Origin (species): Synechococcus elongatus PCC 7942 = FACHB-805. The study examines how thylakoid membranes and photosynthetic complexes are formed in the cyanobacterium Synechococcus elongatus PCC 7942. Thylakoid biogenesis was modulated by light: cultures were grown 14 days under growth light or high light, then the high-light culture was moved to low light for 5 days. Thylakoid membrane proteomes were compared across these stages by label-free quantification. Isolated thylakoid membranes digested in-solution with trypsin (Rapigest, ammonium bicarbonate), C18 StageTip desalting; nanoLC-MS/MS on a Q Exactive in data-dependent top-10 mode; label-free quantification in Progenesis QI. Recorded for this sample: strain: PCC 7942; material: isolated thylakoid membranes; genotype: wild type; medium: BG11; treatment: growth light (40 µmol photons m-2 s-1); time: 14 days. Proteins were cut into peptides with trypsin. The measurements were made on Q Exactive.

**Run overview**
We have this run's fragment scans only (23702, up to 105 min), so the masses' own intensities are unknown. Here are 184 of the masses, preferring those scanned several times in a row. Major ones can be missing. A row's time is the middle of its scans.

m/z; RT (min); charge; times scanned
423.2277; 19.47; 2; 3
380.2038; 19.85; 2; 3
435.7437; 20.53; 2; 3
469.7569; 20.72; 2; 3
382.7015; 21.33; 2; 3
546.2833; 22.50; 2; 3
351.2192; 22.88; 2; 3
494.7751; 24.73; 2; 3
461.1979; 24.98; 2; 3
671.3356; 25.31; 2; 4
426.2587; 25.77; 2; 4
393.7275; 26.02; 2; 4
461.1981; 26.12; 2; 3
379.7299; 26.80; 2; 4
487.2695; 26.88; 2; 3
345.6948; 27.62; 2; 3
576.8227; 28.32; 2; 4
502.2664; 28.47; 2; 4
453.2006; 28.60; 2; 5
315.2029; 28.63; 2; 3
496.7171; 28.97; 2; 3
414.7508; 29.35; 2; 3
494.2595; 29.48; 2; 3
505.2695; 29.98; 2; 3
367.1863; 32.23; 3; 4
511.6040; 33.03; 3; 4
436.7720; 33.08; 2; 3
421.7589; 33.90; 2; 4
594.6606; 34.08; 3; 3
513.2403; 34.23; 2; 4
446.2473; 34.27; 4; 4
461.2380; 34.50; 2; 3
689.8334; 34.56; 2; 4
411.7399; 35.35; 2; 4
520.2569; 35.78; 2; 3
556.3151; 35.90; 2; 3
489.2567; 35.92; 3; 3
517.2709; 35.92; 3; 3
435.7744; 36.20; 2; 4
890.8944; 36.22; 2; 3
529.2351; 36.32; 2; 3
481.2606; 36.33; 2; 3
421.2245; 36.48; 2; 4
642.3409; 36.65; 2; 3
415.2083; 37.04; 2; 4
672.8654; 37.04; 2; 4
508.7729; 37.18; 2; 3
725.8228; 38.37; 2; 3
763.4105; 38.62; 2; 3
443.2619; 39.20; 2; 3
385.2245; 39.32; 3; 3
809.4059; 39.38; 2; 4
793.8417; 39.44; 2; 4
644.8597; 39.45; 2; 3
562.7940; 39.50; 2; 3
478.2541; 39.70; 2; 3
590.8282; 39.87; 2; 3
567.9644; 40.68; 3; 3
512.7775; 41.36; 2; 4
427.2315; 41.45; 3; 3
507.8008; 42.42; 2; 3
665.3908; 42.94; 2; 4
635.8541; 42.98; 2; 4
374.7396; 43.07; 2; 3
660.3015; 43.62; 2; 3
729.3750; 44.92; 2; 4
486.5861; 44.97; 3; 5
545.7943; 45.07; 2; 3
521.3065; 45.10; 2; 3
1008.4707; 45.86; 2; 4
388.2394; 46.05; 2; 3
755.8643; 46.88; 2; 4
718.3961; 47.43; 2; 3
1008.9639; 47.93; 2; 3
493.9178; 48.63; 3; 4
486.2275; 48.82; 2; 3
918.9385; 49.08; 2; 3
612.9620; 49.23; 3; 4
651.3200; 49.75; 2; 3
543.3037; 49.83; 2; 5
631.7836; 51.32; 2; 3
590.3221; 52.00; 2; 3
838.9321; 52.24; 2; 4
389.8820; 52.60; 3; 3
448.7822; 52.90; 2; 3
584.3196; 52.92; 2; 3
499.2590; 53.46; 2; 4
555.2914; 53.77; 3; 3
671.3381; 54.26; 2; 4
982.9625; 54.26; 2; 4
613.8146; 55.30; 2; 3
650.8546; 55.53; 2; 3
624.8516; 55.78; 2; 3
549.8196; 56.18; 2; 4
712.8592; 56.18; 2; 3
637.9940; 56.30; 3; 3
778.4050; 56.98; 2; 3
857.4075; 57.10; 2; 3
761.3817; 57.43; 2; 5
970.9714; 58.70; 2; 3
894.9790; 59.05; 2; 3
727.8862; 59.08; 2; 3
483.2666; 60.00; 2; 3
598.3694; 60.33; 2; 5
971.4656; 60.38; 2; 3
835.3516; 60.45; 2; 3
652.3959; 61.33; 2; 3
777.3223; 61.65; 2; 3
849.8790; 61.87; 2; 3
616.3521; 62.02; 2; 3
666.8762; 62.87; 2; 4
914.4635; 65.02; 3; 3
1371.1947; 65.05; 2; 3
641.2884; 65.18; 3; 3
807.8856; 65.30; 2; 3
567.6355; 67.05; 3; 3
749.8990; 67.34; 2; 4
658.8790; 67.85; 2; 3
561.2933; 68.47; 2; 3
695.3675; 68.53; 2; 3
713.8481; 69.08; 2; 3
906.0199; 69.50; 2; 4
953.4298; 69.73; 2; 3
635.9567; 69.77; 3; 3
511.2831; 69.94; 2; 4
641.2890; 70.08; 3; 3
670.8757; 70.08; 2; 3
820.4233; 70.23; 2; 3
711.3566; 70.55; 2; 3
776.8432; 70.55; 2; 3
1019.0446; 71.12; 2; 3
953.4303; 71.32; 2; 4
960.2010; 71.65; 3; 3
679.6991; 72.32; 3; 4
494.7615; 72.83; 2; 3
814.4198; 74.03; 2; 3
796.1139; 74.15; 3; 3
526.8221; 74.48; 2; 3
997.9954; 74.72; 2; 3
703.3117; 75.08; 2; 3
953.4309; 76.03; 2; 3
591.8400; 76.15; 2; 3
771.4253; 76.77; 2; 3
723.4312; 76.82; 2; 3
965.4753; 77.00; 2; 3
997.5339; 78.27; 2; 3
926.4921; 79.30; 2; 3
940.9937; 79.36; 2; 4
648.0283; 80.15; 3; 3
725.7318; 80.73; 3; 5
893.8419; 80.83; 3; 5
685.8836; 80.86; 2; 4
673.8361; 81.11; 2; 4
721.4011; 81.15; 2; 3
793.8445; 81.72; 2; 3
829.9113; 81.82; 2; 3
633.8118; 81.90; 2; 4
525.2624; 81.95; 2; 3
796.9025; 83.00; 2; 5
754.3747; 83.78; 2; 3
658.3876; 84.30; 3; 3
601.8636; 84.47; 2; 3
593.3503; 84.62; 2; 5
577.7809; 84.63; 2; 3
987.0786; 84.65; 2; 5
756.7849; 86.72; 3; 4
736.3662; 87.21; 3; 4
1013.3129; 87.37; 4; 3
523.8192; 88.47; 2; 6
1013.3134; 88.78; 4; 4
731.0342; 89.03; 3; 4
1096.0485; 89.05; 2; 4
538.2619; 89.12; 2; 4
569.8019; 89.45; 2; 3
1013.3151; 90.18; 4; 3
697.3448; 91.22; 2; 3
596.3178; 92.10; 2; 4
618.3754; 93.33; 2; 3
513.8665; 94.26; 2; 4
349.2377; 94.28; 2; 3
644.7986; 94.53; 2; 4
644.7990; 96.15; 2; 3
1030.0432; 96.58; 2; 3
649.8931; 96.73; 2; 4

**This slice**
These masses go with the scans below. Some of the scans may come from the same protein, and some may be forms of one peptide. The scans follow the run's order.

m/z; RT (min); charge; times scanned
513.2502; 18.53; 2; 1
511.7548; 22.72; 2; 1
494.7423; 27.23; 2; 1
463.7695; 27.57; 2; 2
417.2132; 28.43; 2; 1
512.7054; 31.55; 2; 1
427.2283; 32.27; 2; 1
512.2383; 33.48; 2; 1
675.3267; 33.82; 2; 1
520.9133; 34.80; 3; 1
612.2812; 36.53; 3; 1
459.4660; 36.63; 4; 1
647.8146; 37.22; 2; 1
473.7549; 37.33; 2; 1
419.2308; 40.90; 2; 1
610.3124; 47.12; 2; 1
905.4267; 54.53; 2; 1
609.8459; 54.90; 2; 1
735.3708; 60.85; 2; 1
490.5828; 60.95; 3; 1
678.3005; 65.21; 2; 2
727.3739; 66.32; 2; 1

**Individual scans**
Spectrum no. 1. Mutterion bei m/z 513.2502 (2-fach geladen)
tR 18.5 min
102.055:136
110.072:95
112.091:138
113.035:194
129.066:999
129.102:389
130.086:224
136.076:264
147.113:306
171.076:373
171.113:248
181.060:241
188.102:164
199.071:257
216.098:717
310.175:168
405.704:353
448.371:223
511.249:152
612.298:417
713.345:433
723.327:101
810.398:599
Fragment assignments:
ion	m/z
y1 +K	147.113
y2 +Y	310.175
y4 +NS	511.249
y5 +T	612.298
y6 +T	713.345
y7 +P	810.398
y7++	405.704
b2 +TN	216.098
y1-H2O	129.102
y1-NH3	130.086
b2-NH3	199.071
a2	188.102
Imm-Y	136.076
Best match: TNPTTNSYK
Match confidence: near certain
Could also be: nothing close

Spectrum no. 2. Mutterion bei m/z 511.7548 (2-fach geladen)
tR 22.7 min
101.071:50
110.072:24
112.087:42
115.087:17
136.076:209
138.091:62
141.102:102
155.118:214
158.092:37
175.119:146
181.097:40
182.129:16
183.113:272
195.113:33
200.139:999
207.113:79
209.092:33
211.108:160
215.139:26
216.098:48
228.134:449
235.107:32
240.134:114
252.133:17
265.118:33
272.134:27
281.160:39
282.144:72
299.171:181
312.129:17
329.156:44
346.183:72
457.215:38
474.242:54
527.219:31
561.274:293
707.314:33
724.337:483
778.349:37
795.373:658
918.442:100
Fragment assignments:
ion	m/z
y1 +R	175.119
y3 +GN	346.183
y4 +Q	474.242
y5 +S	561.274
y6 +Y	724.337
y7 +A	795.373
b2 +NL	228.134
b3 +A	299.171
y1-NH3	158.092
y2-NH3	272.134
y3-NH3	329.156
y4-NH3	457.215
y6-NH3	707.314
y7-NH3	778.349
b2-NH3	211.108
b3-H2O	281.160
b3-NH3	282.144
a2	200.139
int AY-CO	207.113
int SQ	216.098
int AY	235.107
Imm-Q	101.071
Imm-R-NH3	112.087
Imm-Y	136.076
Best match: NLAYSQGNR
Match confidence: near certain
Could also be: nothing close

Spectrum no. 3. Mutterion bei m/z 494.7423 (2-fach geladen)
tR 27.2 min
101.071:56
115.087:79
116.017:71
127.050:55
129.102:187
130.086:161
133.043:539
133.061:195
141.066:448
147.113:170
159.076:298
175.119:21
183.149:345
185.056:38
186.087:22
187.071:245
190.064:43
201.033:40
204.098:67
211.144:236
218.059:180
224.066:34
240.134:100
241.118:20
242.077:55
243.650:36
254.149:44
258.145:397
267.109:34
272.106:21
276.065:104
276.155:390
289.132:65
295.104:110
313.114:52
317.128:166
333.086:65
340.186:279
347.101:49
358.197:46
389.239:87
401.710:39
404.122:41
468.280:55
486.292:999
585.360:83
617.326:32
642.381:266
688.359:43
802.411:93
Fragment assignments:
ion	m/z
y1 +K	147.113
y2 +E	276.155
y3 +I	389.239
y4 +P	486.292
y4++	243.650
y5 +V	585.360
y6 +G	642.381
y7 +C(cam)	802.411
y7++	401.710
b2 +AD	187.071
b3 +C(cam)	347.101
b4 +G	404.122
y1-H2O	129.102
y1-NH3	130.086
y2-H2O	258.145
y4-H2O	468.280
a2	159.076
int PI-CO	183.149
int C(cam)G-CO	190.064
int PI	211.144
int C(cam)G	218.059
int GVP	254.149
int DC(cam)	276.065
int C(cam)GV	317.128
int DC(cam)G	333.086
int PIE	340.186
Imm-C(cam)	133.043
Best match: ADC(cam)GVPIEK
Match confidence: near certain
Could also be: nothing close

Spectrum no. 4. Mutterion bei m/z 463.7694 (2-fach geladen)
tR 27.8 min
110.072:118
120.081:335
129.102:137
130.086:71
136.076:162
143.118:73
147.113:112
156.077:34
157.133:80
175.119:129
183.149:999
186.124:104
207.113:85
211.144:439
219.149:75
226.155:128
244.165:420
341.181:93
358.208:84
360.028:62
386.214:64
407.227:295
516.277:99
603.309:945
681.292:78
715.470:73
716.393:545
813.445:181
Fragment assignments:
ion	m/z
y1 +K	147.113
y2 +P	244.165
y3 +N	358.208
y5 +GT	516.277
y6 +S	603.309
y7 +L	716.393
y8 +P	813.445
y8++	407.227
b2 +IP	211.144
y1-H2O	129.102
y1-NH3	130.086
y2-H2O	226.155
y3-NH3	341.181
a2	183.149
Best match: IPLSGTNPK
Match confidence: near certain
Could also be: nothing close

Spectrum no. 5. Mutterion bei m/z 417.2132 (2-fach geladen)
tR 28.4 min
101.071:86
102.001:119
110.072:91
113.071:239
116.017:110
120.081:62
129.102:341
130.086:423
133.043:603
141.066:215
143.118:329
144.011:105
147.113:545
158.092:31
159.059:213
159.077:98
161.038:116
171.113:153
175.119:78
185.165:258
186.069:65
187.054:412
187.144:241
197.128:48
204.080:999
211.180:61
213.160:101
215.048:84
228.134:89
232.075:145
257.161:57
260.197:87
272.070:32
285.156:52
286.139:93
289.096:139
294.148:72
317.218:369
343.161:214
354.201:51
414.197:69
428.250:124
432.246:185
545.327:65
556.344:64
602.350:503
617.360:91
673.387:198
Fragment assignments:
ion	m/z
y1 +K	147.113
y2 +I	260.197
y3 +G	317.218
y4 +D	432.246
y5 +I	545.327
y6 +G	602.350
y7 +A	673.387
b2 +C(cam)A	232.075
b3 +G	289.096
y1-H2O	129.102
y1-NH3	130.086
a1	133.043
a2	204.080
int GI-CO	143.118
int GI	171.113
int GID	286.139
int GIDG	343.161
Best match: C(cam)AGIDGIK
Match confidence: near certain
Could also be: nothing close

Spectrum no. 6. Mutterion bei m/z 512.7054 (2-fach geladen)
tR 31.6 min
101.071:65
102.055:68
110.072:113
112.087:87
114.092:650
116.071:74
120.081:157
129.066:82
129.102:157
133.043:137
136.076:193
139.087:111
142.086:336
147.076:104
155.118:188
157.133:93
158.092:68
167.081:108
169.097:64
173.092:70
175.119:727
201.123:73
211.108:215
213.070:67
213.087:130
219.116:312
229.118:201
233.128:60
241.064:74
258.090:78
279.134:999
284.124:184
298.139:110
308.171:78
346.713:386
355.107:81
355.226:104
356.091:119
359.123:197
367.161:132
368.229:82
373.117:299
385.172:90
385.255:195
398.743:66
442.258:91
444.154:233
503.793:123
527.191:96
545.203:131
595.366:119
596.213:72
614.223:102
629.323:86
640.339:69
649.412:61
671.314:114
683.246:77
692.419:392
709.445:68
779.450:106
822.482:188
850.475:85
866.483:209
Fragment assignments:
ion	m/z
y2 +PY	279.134
b2 +C(cam)P	258.090
b3 +D	373.117
b4 +A	444.154
b5 +T	545.203
b3-H2O	355.107
b5-H2O	527.191
b6-H2O	614.223
a1	133.043
int PDA	284.124
int PDAT	385.172
Imm-Y	136.076
Best match: C(cam)PDATSNPY
Match confidence: near certain
Could also be: nothing close

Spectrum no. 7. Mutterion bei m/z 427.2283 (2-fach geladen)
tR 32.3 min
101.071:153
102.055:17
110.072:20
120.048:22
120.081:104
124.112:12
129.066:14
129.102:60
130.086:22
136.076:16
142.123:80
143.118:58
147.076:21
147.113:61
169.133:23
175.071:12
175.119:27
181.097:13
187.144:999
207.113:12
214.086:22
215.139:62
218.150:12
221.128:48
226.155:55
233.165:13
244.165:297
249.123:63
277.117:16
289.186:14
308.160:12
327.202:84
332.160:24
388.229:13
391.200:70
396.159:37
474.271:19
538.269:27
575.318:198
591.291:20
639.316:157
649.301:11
Fragment assignments:
ion	m/z
y1 +K	147.113
y2 +P	244.165
y3 +M(ox)	391.200
y4 +F	538.269
y5 +T	639.316
b2 +TI	215.139
y1-H2O	129.102
y1-NH3	130.086
y2-H2O	226.155
y3-CH4SO	327.202
y4-CH4SO	474.271
y5-CH4SO	575.318
a2	187.144
int TF-CO	221.128
int TF	249.123
int TFM(ox)	396.159
Imm-F	120.081
Best match: TITFM(ox)PK
Match confidence: near certain
Could also be: nothing close

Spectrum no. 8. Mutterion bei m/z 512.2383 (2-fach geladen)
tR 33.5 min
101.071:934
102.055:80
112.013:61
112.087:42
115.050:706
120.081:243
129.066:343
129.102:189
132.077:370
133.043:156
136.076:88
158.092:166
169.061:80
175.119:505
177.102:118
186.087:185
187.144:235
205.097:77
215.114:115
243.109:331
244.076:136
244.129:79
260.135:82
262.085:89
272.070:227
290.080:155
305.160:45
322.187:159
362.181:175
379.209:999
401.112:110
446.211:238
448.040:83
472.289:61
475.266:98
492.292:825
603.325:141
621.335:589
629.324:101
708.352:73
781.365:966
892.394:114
Fragment assignments:
ion	m/z
y1 +R	175.119
y2 +F	322.187
y3 +G	379.209
y4 +L	492.292
y5 +E	621.335
y6 +C(cam)	781.365
b2 +GG	115.050
b3 +Q	243.109
y1-NH3	158.092
y2-NH3	305.160
y3-NH3	362.181
y4-NH3	475.266
y5-H2O	603.325
y7-NH3	892.394
y7-H2O++	446.211
a3	215.114
int GF-CO	177.102
int GQ	186.087
int GF	205.097
int C(cam)E-CO	262.085
int C(cam)E-H2O	272.070
int C(cam)E	290.080
Imm-Q	101.071
Imm-E	102.055
Imm-R-NH3	112.087
Imm-F	120.081
Imm-C(cam)	133.043
Best match: GGQC(cam)ELGFR
Match confidence: near certain
Could also be: nothing close

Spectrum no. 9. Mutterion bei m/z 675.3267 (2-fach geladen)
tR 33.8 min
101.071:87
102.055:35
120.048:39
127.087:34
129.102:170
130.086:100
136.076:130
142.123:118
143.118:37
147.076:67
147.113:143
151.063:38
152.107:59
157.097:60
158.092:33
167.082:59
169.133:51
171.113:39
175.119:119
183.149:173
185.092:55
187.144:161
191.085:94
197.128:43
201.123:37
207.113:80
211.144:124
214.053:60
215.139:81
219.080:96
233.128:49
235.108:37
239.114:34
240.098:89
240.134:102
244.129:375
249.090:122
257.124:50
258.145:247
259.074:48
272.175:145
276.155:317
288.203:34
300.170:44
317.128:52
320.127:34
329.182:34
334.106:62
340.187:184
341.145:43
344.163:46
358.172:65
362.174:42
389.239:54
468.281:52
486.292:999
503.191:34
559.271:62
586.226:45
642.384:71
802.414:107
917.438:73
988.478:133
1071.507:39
Relative to scan 3, this peptide measures about 361.17 Da heavier. Recurring here: that scan's y1, y2, y3, y4, y6 and y7.
Fragment assignments:
ion	m/z
y1 +K	147.113
y2 +E	276.155
y3 +I	389.239
y4 +P	486.292
y6 +GV	642.384
y7 +C(cam)	802.414
y8 +D	917.438
y9 +A	988.478
b2 +LT	215.139
b3 +M(ox)	362.174
y1-H2O	129.102
y1-NH3	130.086
y2-H2O	258.145
y4-H2O	468.281
y10-CH4SO	1071.507
b2-H2O	197.128
b3-H2O	344.163
a2	187.144
int GV	157.097
int PI-CO	183.149
int M(ox)A-CO	191.085
int PI	211.144
int M(ox)A	219.080
int TM(ox)	249.090
int C(cam)GV	317.128
int TM(ox)A	320.127
int M(ox)AD	334.106
int PIE	340.187
Imm-E	102.055
Best match: LTM(ox)ADC(cam)GVPIEK
Match confidence: near certain
Could also be: nothing close

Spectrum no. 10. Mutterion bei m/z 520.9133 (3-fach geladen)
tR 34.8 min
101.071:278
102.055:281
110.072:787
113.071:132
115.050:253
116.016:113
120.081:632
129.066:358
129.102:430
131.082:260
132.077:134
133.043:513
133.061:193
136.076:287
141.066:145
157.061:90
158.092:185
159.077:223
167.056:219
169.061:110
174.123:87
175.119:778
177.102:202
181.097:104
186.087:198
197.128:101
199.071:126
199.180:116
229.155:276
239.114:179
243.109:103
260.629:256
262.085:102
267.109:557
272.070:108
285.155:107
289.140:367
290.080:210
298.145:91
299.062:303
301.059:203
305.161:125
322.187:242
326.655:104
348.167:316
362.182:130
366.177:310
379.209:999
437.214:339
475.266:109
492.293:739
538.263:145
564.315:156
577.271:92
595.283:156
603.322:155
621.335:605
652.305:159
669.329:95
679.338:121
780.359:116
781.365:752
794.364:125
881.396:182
Compared with scan 8, the neutral mass is about 537.26 Da heavier. Recurring here: scan 8's y1, y2, y3, y4, y5 and y6. Shifted by that mass: scan 8's b2 to 652.305 (b7 here), b3 to 780.359 (b8 here).
Fragment assignments:
ion	m/z
y1 +R	175.119
y2 +F	322.187
y3 +G	379.209
y4 +L	492.293
y5 +E	621.335
y6 +C(cam)	781.365
b2 +HE	267.109
b3 +V	366.177
b4 +A	437.214
b5 +T	538.263
b6 +G	595.283
b6++	298.145
b7 +G	652.305
b7++	326.655
b8 +Q	780.359
y1-NH3	158.092
y2-NH3	305.161
y3-NH3	362.182
y4-NH3	475.266
y5-H2O	603.322
b3-H2O	348.167
b5-H2O++	260.629
b6-H2O	577.271
b6-H2O++	289.140
a2	239.114
int GG	115.050
int TG-CO	131.082
int TG-H2O	141.066
int TG	159.077
int GQ	186.087
int GGQ	243.109
int C(cam)E-CO	262.085
int C(cam)E-H2O	272.070
int C(cam)E	290.080
Imm-Q	101.071
Imm-E	102.055
Imm-H	110.072
Imm-F	120.081
Imm-C(cam)	133.043
Best match: HEVATGGQC(cam)ELGFR
Match confidence: near certain
Could also be: nothing close

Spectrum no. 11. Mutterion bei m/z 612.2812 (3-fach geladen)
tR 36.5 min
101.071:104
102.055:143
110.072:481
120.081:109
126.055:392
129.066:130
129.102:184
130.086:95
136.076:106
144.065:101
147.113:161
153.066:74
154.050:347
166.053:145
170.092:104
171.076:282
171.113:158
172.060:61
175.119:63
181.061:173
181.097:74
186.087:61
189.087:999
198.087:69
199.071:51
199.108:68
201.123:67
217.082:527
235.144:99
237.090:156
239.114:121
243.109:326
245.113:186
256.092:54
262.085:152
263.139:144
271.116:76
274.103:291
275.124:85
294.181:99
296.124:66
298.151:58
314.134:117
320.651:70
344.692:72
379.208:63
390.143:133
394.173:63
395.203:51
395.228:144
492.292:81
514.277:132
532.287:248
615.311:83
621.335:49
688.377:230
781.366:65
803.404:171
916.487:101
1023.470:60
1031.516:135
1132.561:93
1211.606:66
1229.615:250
Compared with scan 10, the neutral mass is about 274.10 Da heavier. The peaks in common include scan 10's y1, y3, y4, y5 and y6.
Fragment assignments:
ion	m/z
y1 +R	175.119
y3 +GF	379.208
y4 +L	492.292
y5 +E	621.335
y6 +C(cam)	781.366
y9 +GGQ	1023.470
b2 +HH	275.124
b4++ +HE	271.116
b5++ +V	320.651
b3-H2O	394.173
Imm-Q	101.071
Imm-E	102.055
Imm-H	110.072
Imm-F	120.081
Best match: HHHEVATGGQC(cam)ELGFR
Match confidence: very likely
Could also be: nothing close

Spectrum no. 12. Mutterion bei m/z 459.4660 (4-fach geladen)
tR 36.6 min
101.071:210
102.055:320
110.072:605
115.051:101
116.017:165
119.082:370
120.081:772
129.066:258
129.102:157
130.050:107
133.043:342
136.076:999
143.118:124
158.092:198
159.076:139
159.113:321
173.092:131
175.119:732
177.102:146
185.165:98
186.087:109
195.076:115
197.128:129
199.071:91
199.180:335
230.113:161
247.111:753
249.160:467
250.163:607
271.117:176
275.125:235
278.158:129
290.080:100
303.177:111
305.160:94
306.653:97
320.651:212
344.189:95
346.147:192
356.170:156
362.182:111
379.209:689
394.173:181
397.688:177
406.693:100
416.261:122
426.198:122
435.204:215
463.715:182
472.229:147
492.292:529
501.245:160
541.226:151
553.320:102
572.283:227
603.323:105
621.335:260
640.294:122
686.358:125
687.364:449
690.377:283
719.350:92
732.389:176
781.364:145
The same neutral mass as scan 11, at another charge and at about the same time. Recurring here: that scan's b2, b4++, b5++, y1, y3, y4, y5 and y6.
Fragment assignments:
ion	m/z
y1 +R	175.119
y3 +GF	379.209
y4 +L	492.292
y5 +E	621.335
y6 +C(cam)	781.364
b2 +HH	275.125
b4 +HE	541.226
b4++	271.117
b5 +V	640.294
b5++	320.651
b6++ +A	356.170
b7++ +T	406.693
b8++ +G	435.204
b9++ +G	463.715
y1-NH3	158.092
y2-NH3	305.160
y3-NH3	362.182
y5-H2O	603.323
b3-H2O	394.173
b7-H2O++	397.688
b8-H2O++	426.198
int GG	115.051
int TG	159.076
int AT	173.092
int GQ	186.087
int ATG	230.113
int C(cam)E	290.080
Imm-Q	101.071
Imm-E	102.055
Imm-H	110.072
Imm-F	120.081
Imm-C(cam)	133.043
Best match: HHHEVATGGQC(cam)ELGFR
Match confidence: near certain
Could also be: nothing close

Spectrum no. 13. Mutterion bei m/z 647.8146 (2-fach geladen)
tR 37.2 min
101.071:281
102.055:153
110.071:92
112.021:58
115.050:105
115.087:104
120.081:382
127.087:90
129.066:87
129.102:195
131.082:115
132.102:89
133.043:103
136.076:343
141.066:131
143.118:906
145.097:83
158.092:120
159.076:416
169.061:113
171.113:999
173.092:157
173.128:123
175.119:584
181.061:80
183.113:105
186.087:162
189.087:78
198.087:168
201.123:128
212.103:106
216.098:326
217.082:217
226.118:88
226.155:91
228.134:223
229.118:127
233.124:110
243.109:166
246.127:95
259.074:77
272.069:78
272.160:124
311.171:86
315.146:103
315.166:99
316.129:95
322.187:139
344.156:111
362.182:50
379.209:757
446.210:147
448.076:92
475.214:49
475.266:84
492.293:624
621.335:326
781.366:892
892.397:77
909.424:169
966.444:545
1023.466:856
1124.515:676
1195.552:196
Compared with scan 10, the neutral mass is about 266.10 Da lighter. The peaks in common include that scan's y1, y2, y3, y4, y5 and y6. Moved by the same mass: scan 10's b4 to 171.113 (b2 here), b5 to 272.160 (b3 here).
Fragment assignments:
ion	m/z
y1 +R	175.119
y2 +F	322.187
y3 +G	379.209
y4 +L	492.293
y5 +E	621.335
y6 +C(cam)	781.366
y7 +Q	909.424
y8 +G	966.444
y9 +G	1023.466
y10 +T	1124.515
y11 +A	1195.552
b2 +VA	171.113
b3 +T	272.160
y1-NH3	158.092
y3-NH3	362.182
y4-NH3	475.266
y7-NH3	892.397
y7-H2O++	446.210
y8-NH3++	475.214
b4-H2O	311.171
a2	143.118
int GG	115.050
int TG-CO	131.082
int TG-H2O	141.066
int AT-CO	145.097
int TG	159.076
int AT	173.092
int GQ	186.087
int TGG-H2O	198.087
int TGG	216.098
int GGQ	243.109
int TGGQ	344.156
Imm-Q	101.071
Imm-E	102.055
Imm-F	120.081
Imm-C(cam)	133.043
Best match: VATGGQC(cam)ELGFR
Match confidence: near certain
Could also be: nothing close

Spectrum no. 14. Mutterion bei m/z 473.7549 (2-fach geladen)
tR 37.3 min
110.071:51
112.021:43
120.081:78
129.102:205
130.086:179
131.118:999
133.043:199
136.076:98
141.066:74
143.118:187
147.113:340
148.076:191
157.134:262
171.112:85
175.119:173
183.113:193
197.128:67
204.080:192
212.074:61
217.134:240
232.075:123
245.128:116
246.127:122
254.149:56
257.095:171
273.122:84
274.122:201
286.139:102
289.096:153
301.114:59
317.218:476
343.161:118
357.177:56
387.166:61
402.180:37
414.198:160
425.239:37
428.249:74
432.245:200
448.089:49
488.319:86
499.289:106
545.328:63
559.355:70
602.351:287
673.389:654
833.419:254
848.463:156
Against scan 5, this peptide measures about 113.08 Da heavier. Recurring here: scan 5's y1, y3, y4, y5, y6 and y7. Moved by the same mass: scan 5's b3 to 402.180 (b4 here).
Fragment assignments:
ion	m/z
y1 +K	147.113
y3 +GI	317.218
y4 +D	432.245
y5 +I	545.328
y6 +G	602.351
y7 +A	673.389
y8 +C(cam)	833.419
b2 +LC(cam)	274.122
b4 +AG	402.180
y1-H2O	129.102
y1-NH3	130.086
a2	246.127
int GID	286.139
int C(cam)AG	289.096
int GIDG	343.161
int AGID	357.177
Imm-C(cam)	133.043
Best match: LC(cam)AGIDGIK
Match confidence: near certain
Could also be: nothing close

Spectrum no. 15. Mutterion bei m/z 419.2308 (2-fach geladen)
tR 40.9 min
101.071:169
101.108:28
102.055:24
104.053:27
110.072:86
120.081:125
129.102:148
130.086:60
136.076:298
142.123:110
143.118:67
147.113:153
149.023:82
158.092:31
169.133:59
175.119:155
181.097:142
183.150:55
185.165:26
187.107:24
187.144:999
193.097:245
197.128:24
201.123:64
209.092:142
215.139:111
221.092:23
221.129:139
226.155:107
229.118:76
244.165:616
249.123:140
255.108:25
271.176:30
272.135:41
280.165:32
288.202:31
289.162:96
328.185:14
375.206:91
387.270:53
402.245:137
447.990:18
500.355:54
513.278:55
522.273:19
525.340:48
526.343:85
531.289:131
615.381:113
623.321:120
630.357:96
Relative to scan 7, the neutral mass is about 16.00 Da lighter. The peaks in common include that scan's b2, y1 and y2. Moved by the same mass: that scan's y3 to 375.206, y4 to 522.273, y5 to 623.321.
Fragment assignments:
ion	m/z
y1 +K	147.113
y2 +P	244.165
y3 +M	375.206
y4 +F	522.273
y5 +T	623.321
b2 +TI	215.139
y1-H2O	129.102
y1-NH3	130.086
y2-H2O	226.155
b2-H2O	197.128
a2	187.144
int TF-CO	221.129
int TF	249.123
Imm-K	101.108
Imm-M	104.053
Imm-F	120.081
Best match: TITFMPK
Match confidence: near certain
Could also be: nothing close

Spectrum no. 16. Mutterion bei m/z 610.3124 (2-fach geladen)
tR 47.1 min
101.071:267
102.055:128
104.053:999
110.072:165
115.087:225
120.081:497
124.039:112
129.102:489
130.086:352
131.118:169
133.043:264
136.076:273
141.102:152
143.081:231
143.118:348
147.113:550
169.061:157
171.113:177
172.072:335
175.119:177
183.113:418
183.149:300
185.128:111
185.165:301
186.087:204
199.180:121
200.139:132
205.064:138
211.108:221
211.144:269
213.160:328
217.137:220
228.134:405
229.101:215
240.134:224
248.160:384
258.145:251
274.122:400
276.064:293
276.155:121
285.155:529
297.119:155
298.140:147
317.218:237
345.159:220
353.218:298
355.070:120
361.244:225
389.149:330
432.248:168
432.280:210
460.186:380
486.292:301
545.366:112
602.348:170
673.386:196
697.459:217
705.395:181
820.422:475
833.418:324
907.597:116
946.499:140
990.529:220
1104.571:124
Relative to scan 14, the neutral mass is about 273.12 Da heavier. The peaks in common include scan 14's y1, y3, y4, y6, y7 and y8.
Fragment assignments:
ion	m/z
y1 +K	147.113
y3 +GI	317.218
y4 +D	432.248
y6 +GI	602.348
y7 +A	673.386
y8 +C(cam)	833.418
y9 +L	946.499
b2 +AA	143.081
b3 +M	274.122
y1-H2O	129.102
y1-NH3	130.086
a2	115.087
int LC(cam)A	345.159
Imm-M	104.053
Imm-C(cam)	133.043
Best match: AAMLC(cam)AGIDGIK
Match confidence: near certain
Could also be: nothing close

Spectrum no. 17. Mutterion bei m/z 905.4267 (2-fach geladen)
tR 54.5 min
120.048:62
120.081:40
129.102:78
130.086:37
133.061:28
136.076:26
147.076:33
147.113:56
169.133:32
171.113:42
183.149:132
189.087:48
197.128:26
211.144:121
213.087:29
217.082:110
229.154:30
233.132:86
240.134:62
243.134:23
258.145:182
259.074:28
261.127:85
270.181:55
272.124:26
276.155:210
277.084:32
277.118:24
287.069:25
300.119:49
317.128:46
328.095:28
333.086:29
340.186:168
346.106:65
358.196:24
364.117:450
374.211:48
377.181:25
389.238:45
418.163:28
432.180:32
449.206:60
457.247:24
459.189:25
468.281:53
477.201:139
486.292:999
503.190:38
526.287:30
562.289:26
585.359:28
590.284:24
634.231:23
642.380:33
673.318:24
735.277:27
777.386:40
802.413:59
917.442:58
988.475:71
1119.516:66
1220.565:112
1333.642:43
Against scan 9, this peptide measures about 460.20 Da heavier. Shared peaks include scan 9's y1, y2, y3, y4, y6, y7, y8 and y9.
Fragment assignments:
ion	m/z
y1 +K	147.113
y2 +E	276.155
y3 +I	389.238
y4 +P	486.292
y5 +V	585.359
y6 +G	642.380
y7 +C(cam)	802.413
y8 +D	917.442
y9 +A	988.475
y10 +M	1119.516
y11 +T	1220.565
y12 +L	1333.642
b2 +SE	217.082
b3 +M(ox)	364.117
b4 +L	477.201
b5 +L	590.284
y1-H2O	129.102
y1-NH3	130.086
y2-H2O	258.145
y4-H2O	468.281
b3-CH4SO	300.119
b3-H2O	346.106
b4-H2O	459.189
b5-CH4SO	526.287
b6-H2O	673.318
a2	189.087
a4	449.206
a5	562.289
int VP-CO	169.133
int PI-CO	183.149
int VP	197.128
int PI	211.144
int M(ox)L-CO	233.132
int IE	243.134
int EM(ox)-H2O	259.074
int M(ox)L	261.127
int EM(ox)	277.084
int C(cam)GV	317.128
int DC(cam)G	333.086
int PIE	340.186
int M(ox)LL	374.211
Best match: SEM(ox)LLTMADC(cam)GVPIEK
Match confidence: near certain
Could also be: nothing close

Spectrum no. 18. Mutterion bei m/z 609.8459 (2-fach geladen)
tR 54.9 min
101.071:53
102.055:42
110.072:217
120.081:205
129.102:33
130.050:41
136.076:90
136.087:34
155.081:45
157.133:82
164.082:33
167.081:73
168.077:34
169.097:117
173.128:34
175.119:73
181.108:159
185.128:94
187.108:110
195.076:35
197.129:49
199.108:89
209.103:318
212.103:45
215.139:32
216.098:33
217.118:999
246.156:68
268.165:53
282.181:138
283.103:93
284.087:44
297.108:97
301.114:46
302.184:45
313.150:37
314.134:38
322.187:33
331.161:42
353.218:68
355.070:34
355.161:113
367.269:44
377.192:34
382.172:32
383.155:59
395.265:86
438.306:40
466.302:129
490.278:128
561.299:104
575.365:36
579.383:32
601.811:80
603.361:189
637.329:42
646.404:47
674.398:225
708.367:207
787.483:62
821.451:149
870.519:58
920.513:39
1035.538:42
Fragment assignments:
ion	m/z
y2 +PT	217.118
y3 +N	331.161
b2 +HA	209.103
b4 +PA	377.192
b5 +L	490.278
b6 +L	603.361
b6++	302.184
b7 +A	674.398
b8 +L	787.483
y1-H2O	102.055
y2-H2O	199.108
y3-H2O	313.150
y3-NH3	314.134
b9-H2O	870.519
a2	181.108
a6	575.365
a7	646.404
int AL-CO	157.133
int AP	169.097
int AL	185.128
int LT-H2O	197.129
int NP	212.103
int LT	215.139
int TN	216.098
int PAL	282.181
int APAL	353.218
int PALL	395.265
int PALLA	466.302
int PALLAL	579.383
Imm-H	110.072
Best match: HAPALLALTNPT
Match confidence: near certain
Could also be: nothing close

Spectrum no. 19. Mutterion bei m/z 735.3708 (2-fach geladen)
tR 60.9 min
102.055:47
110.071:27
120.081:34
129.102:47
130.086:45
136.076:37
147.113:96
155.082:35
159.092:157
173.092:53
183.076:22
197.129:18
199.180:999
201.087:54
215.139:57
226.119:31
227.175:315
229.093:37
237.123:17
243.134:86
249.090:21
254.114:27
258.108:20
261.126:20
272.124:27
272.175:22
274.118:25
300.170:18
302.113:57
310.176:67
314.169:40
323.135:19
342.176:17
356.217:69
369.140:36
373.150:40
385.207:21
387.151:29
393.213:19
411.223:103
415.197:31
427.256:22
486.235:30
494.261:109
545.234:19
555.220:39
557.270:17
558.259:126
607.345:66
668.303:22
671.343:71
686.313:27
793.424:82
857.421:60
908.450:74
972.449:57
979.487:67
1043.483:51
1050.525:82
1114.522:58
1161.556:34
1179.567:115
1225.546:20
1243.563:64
Fragment assignments:
ion	m/z
y1 +K	147.113
y2 +Y	310.176
y3 +T	411.223
y4 +M(ox)	558.259
y5 +L	671.343
y6 +W	857.421
y7 +D	972.449
y8 +A	1043.483
y9 +A	1114.522
y10 +E	1243.563
b2 +LI	227.175
b3 +E	356.217
b4 +A	427.256
y1-H2O	129.102
y1-NH3	130.086
y3-H2O	393.213
y4-CH4SO	494.261
y5-CH4SO	607.345
y6-CH4SO	793.424
y7-CH4SO	908.450
y8-CH4SO	979.487
y9-CH4SO	1050.525
y10-CH4SO	1179.567
y10-H2O	1225.546
a2	199.180
int EA-CO	173.092
int EA-H2O	183.076
int EA	201.087
int IE-CO	215.139
int IE	243.134
int M(ox)T	249.090
int EAA-H2O	254.114
int AAD	258.108
int LM(ox)	261.126
int EAA	272.124
int WL-CO	272.175
int DW-CO	274.118
int WL	300.170
int DW	302.113
int IEA	314.169
int ADW	373.150
int IEAA	385.207
int EAAD	387.151
int DWL	415.197
int ADWL	486.235
Imm-E	102.055
Imm-Y	136.076
Imm-W	159.092
Best match: LIEAADWLM(ox)TYK
Match confidence: near certain
Could also be: nothing close

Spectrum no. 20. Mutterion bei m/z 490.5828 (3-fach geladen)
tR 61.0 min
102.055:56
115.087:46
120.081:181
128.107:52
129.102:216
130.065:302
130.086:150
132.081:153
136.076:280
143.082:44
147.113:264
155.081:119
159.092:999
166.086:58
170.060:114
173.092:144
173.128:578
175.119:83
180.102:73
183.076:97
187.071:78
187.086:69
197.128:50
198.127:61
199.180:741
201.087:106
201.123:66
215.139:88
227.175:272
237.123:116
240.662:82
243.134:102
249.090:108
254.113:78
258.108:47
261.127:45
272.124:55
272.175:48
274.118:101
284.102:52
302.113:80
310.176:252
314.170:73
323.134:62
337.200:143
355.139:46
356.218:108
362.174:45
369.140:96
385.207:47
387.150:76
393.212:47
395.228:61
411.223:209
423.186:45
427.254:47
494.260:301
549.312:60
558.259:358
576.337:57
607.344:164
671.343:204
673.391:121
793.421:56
The same neutral mass as scan 19, in a different charge state and at about the same time. Recurring here: that scan's b2, b3, b4, y1, y2, y3, y4 and y5.
Fragment assignments:
ion	m/z
y1 +K	147.113
y2 +Y	310.176
y3 +T	411.223
y4 +M(ox)	558.259
y5 +L	671.343
b2 +LI	227.175
b3 +E	356.218
b4 +A	427.254
y1-H2O	129.102
y1-NH3	130.086
y3-H2O	393.212
y4-CH4SO	494.260
y5-CH4SO	607.344
y6-CH4SO	793.421
a2	199.180
int AA-CO	115.087
int AA	143.082
int EA-CO	173.092
int EA-H2O	183.076
int AD	187.071
int EA	201.087
int IE-CO	215.139
int IE	243.134
int M(ox)T	249.090
int EAA-H2O	254.113
int AAD	258.108
int LM(ox)	261.127
int EAA	272.124
int DW-CO	274.118
int DW	302.113
int IEA	314.170
int LM(ox)T	362.174
int IEAA	385.207
int EAAD	387.150
Imm-E	102.055
Imm-Y	136.076
Imm-W	159.092
Best match: LIEAADWLM(ox)TYK
Match confidence: near certain
Could also be: nothing close

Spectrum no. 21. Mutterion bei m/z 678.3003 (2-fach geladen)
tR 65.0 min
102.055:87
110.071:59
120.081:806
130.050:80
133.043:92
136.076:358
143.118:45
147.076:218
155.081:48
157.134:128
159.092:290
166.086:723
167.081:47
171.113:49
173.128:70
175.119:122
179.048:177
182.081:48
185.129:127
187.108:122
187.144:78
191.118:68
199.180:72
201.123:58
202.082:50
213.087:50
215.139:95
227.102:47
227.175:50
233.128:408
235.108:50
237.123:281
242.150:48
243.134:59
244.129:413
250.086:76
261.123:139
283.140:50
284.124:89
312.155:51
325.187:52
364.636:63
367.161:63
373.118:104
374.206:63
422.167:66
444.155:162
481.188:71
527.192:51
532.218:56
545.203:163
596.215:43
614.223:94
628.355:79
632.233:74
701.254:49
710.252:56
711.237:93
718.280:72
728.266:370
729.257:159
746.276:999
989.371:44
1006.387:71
Against scan 6, this peptide measures about 331.19 Da heavier. Recurring here: scan 6's b3, b4 and b5.
Fragment assignments:
ion	m/z
y1 +F	166.086
y2 +A	237.123
b3 +C(cam)PD	373.118
b4 +A	444.155
b5 +T	545.203
b6 +S	632.233
b7 +N	746.276
b9 +PY	1006.387
b5-H2O	527.192
b6-H2O	614.223
b7-H2O	728.266
b7-NH3	729.257
b9-NH3	989.371
a1	133.043
a7	718.280
int LA-CO	157.134
int LA	185.129
int SN	202.082
int PD	213.087
int PY-CO	233.128
int PY	261.123
int PDA	284.124
int PYL	374.206
Imm-F	120.081
Imm-Y	136.076
Best match: C(cam)PDATSNPYLAF
Match confidence: near certain
Could also be: nothing close

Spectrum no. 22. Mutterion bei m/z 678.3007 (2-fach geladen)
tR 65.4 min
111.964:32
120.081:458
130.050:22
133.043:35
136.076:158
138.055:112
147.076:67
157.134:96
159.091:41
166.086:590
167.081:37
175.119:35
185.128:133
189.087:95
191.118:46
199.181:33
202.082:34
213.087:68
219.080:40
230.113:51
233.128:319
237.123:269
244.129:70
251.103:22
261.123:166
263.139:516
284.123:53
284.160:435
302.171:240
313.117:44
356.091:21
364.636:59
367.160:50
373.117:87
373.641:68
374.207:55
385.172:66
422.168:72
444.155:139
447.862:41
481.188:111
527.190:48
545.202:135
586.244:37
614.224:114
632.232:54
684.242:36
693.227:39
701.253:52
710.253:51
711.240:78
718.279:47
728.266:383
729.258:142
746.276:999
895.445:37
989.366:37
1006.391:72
Same precursor as scan 21 and at about the same time. Recurring here: that scan's b3, b4, b5, b6, b7, b9, y1 and y2.
Fragment assignments:
ion	m/z
y1 +F	166.086
y2 +A	237.123
b3 +C(cam)PD	373.117
b4 +A	444.155
b5 +T	545.202
b6 +S	632.232
b7 +N	746.276
b9 +PY	1006.391
b5-H2O	527.190
b6-H2O	614.224
b7-H2O	728.266
b9-NH3	989.366
a1	133.043
a7	718.279
int LA-CO	157.134
int LA	185.128
int TS	189.087
int SN	202.082
int PD	213.087
int PY-CO	233.128
int PY	261.123
int PDA	284.123
int PYL	374.207
int PDAT	385.172
int PDATSN	586.244
Imm-F	120.081
Imm-Y	136.076
Best match: C(cam)PDATSNPYLAF
Match confidence: near certain
Could also be: nothing close

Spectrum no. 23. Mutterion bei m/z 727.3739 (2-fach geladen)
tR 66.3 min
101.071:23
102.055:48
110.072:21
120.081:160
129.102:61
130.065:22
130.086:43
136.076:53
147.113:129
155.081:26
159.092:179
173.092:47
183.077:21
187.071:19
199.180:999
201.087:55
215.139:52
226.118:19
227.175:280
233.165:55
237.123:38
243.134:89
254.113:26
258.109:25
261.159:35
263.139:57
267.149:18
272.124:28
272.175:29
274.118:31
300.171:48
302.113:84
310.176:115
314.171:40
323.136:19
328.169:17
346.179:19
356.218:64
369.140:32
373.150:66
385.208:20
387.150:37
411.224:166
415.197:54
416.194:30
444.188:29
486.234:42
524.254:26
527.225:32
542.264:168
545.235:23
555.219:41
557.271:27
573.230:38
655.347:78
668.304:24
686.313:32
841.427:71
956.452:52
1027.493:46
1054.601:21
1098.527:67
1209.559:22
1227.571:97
Against scan 20, the neutral mass is about 15.99 Da lighter. The peaks in common include scan 20's b2, b3, y1, y2 and y3. Moved by the same mass: that scan's y4 to 542.264, y5 to 655.347.
Fragment assignments:
ion	m/z
y1 +K	147.113
y2 +Y	310.176
y3 +T	411.224
y4 +M	542.264
y5 +L	655.347
y6 +W	841.427
y7 +D	956.452
y8 +A	1027.493
y9 +A	1098.527
y10 +E	1227.571
b2 +LI	227.175
b3 +E	356.218
y1-H2O	129.102
y1-NH3	130.086
y4-H2O	524.254
y10-H2O	1209.559
a2	199.180
int EA-CO	173.092
int EA-H2O	183.077
int AD	187.071
int EA	201.087
int IE-CO	215.139
int IE	243.134
int EAA-H2O	254.113
int AAD	258.109
int EAA	272.124
int WL-CO	272.175
int DW-CO	274.118
int WL	300.171
int DW	302.113
int IEA	314.171
int LMT-H2O	328.169
int LMT	346.179
int ADW	373.150
int IEAA	385.208
int EAAD	387.150
int DWL	415.197
int AADW	444.188
int ADWL	486.234
Imm-E	102.055
Imm-Y	136.076
Imm-W	159.092
Best match: LIEAADWLMTYK
Match confidence: near certain
Could also be: nothing close

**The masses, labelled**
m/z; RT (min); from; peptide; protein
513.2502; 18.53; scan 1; TNPTTNSYK; Glutamine synthetase (Q31L83)
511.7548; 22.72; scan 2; NLAYSQGNR; Glutamine synthetase (Q31L83)
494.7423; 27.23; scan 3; ADC(cam)GVPIEK; Glutamine synthetase (Q31L83)
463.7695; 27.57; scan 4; IPLSGTNPK; Glutamine synthetase (Q31L83)
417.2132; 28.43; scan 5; C(cam)AGIDGIK; Glutamine synthetase (Q31L83)
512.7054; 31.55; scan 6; C(cam)PDATSNPY; Glutamine synthetase (Q31L83)
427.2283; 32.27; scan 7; TITFM(ox)PK; Glutamine synthetase (Q31L83)
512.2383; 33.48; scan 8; GGQC(cam)ELGFR; Glutamine synthetase (Q31L83)
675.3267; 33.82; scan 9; LTM(ox)ADC(cam)GVPIEK; Glutamine synthetase (Q31L83)
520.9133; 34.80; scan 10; HEVATGGQC(cam)ELGFR; Glutamine synthetase (Q31L83)
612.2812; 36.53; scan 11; HHHEVATGGQC(cam)ELGFR; Glutamine synthetase (Q31L83)
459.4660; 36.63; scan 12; HHHEVATGGQC(cam)ELGFR; Glutamine synthetase (Q31L83)
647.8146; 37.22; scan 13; VATGGQC(cam)ELGFR; Glutamine synthetase (Q31L83)
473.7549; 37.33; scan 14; LC(cam)AGIDGIK; Glutamine synthetase (Q31L83)
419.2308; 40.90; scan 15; TITFMPK; Glutamine synthetase (Q31L83)
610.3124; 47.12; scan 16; AAMLC(cam)AGIDGIK; Glutamine synthetase (Q31L83)
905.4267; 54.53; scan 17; SEM(ox)LLTMADC(cam)GVPIEK; Glutamine synthetase (Q31L83)
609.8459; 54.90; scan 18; HAPALLALTNPT; Glutamine synthetase (Q31L83)
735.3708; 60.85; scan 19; LIEAADWLM(ox)TYK; Glutamine synthetase (Q31L83)
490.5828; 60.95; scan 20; LIEAADWLM(ox)TYK; Glutamine synthetase (Q31L83)
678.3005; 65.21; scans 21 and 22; C(cam)PDATSNPYLAF; Glutamine synthetase (Q31L83)
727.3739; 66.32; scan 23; LIEAADWLMTYK; Glutamine synthetase (Q31L83)

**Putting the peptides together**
- Scans 1, 2, 3, 4, 5, 6, 7, 8, 9, 10, 11, 12, 13, 14, 15, 16, 17, 18, 19, 20, 21, 22 and 23: 18 peptides of Glutamine synthetase (Synpcc7942_2156, Q31L83). These scans cover residues 196-227, 231-242, 255-261, 307-323, 334-342, 348-356 and 364-387 of its 473 residues.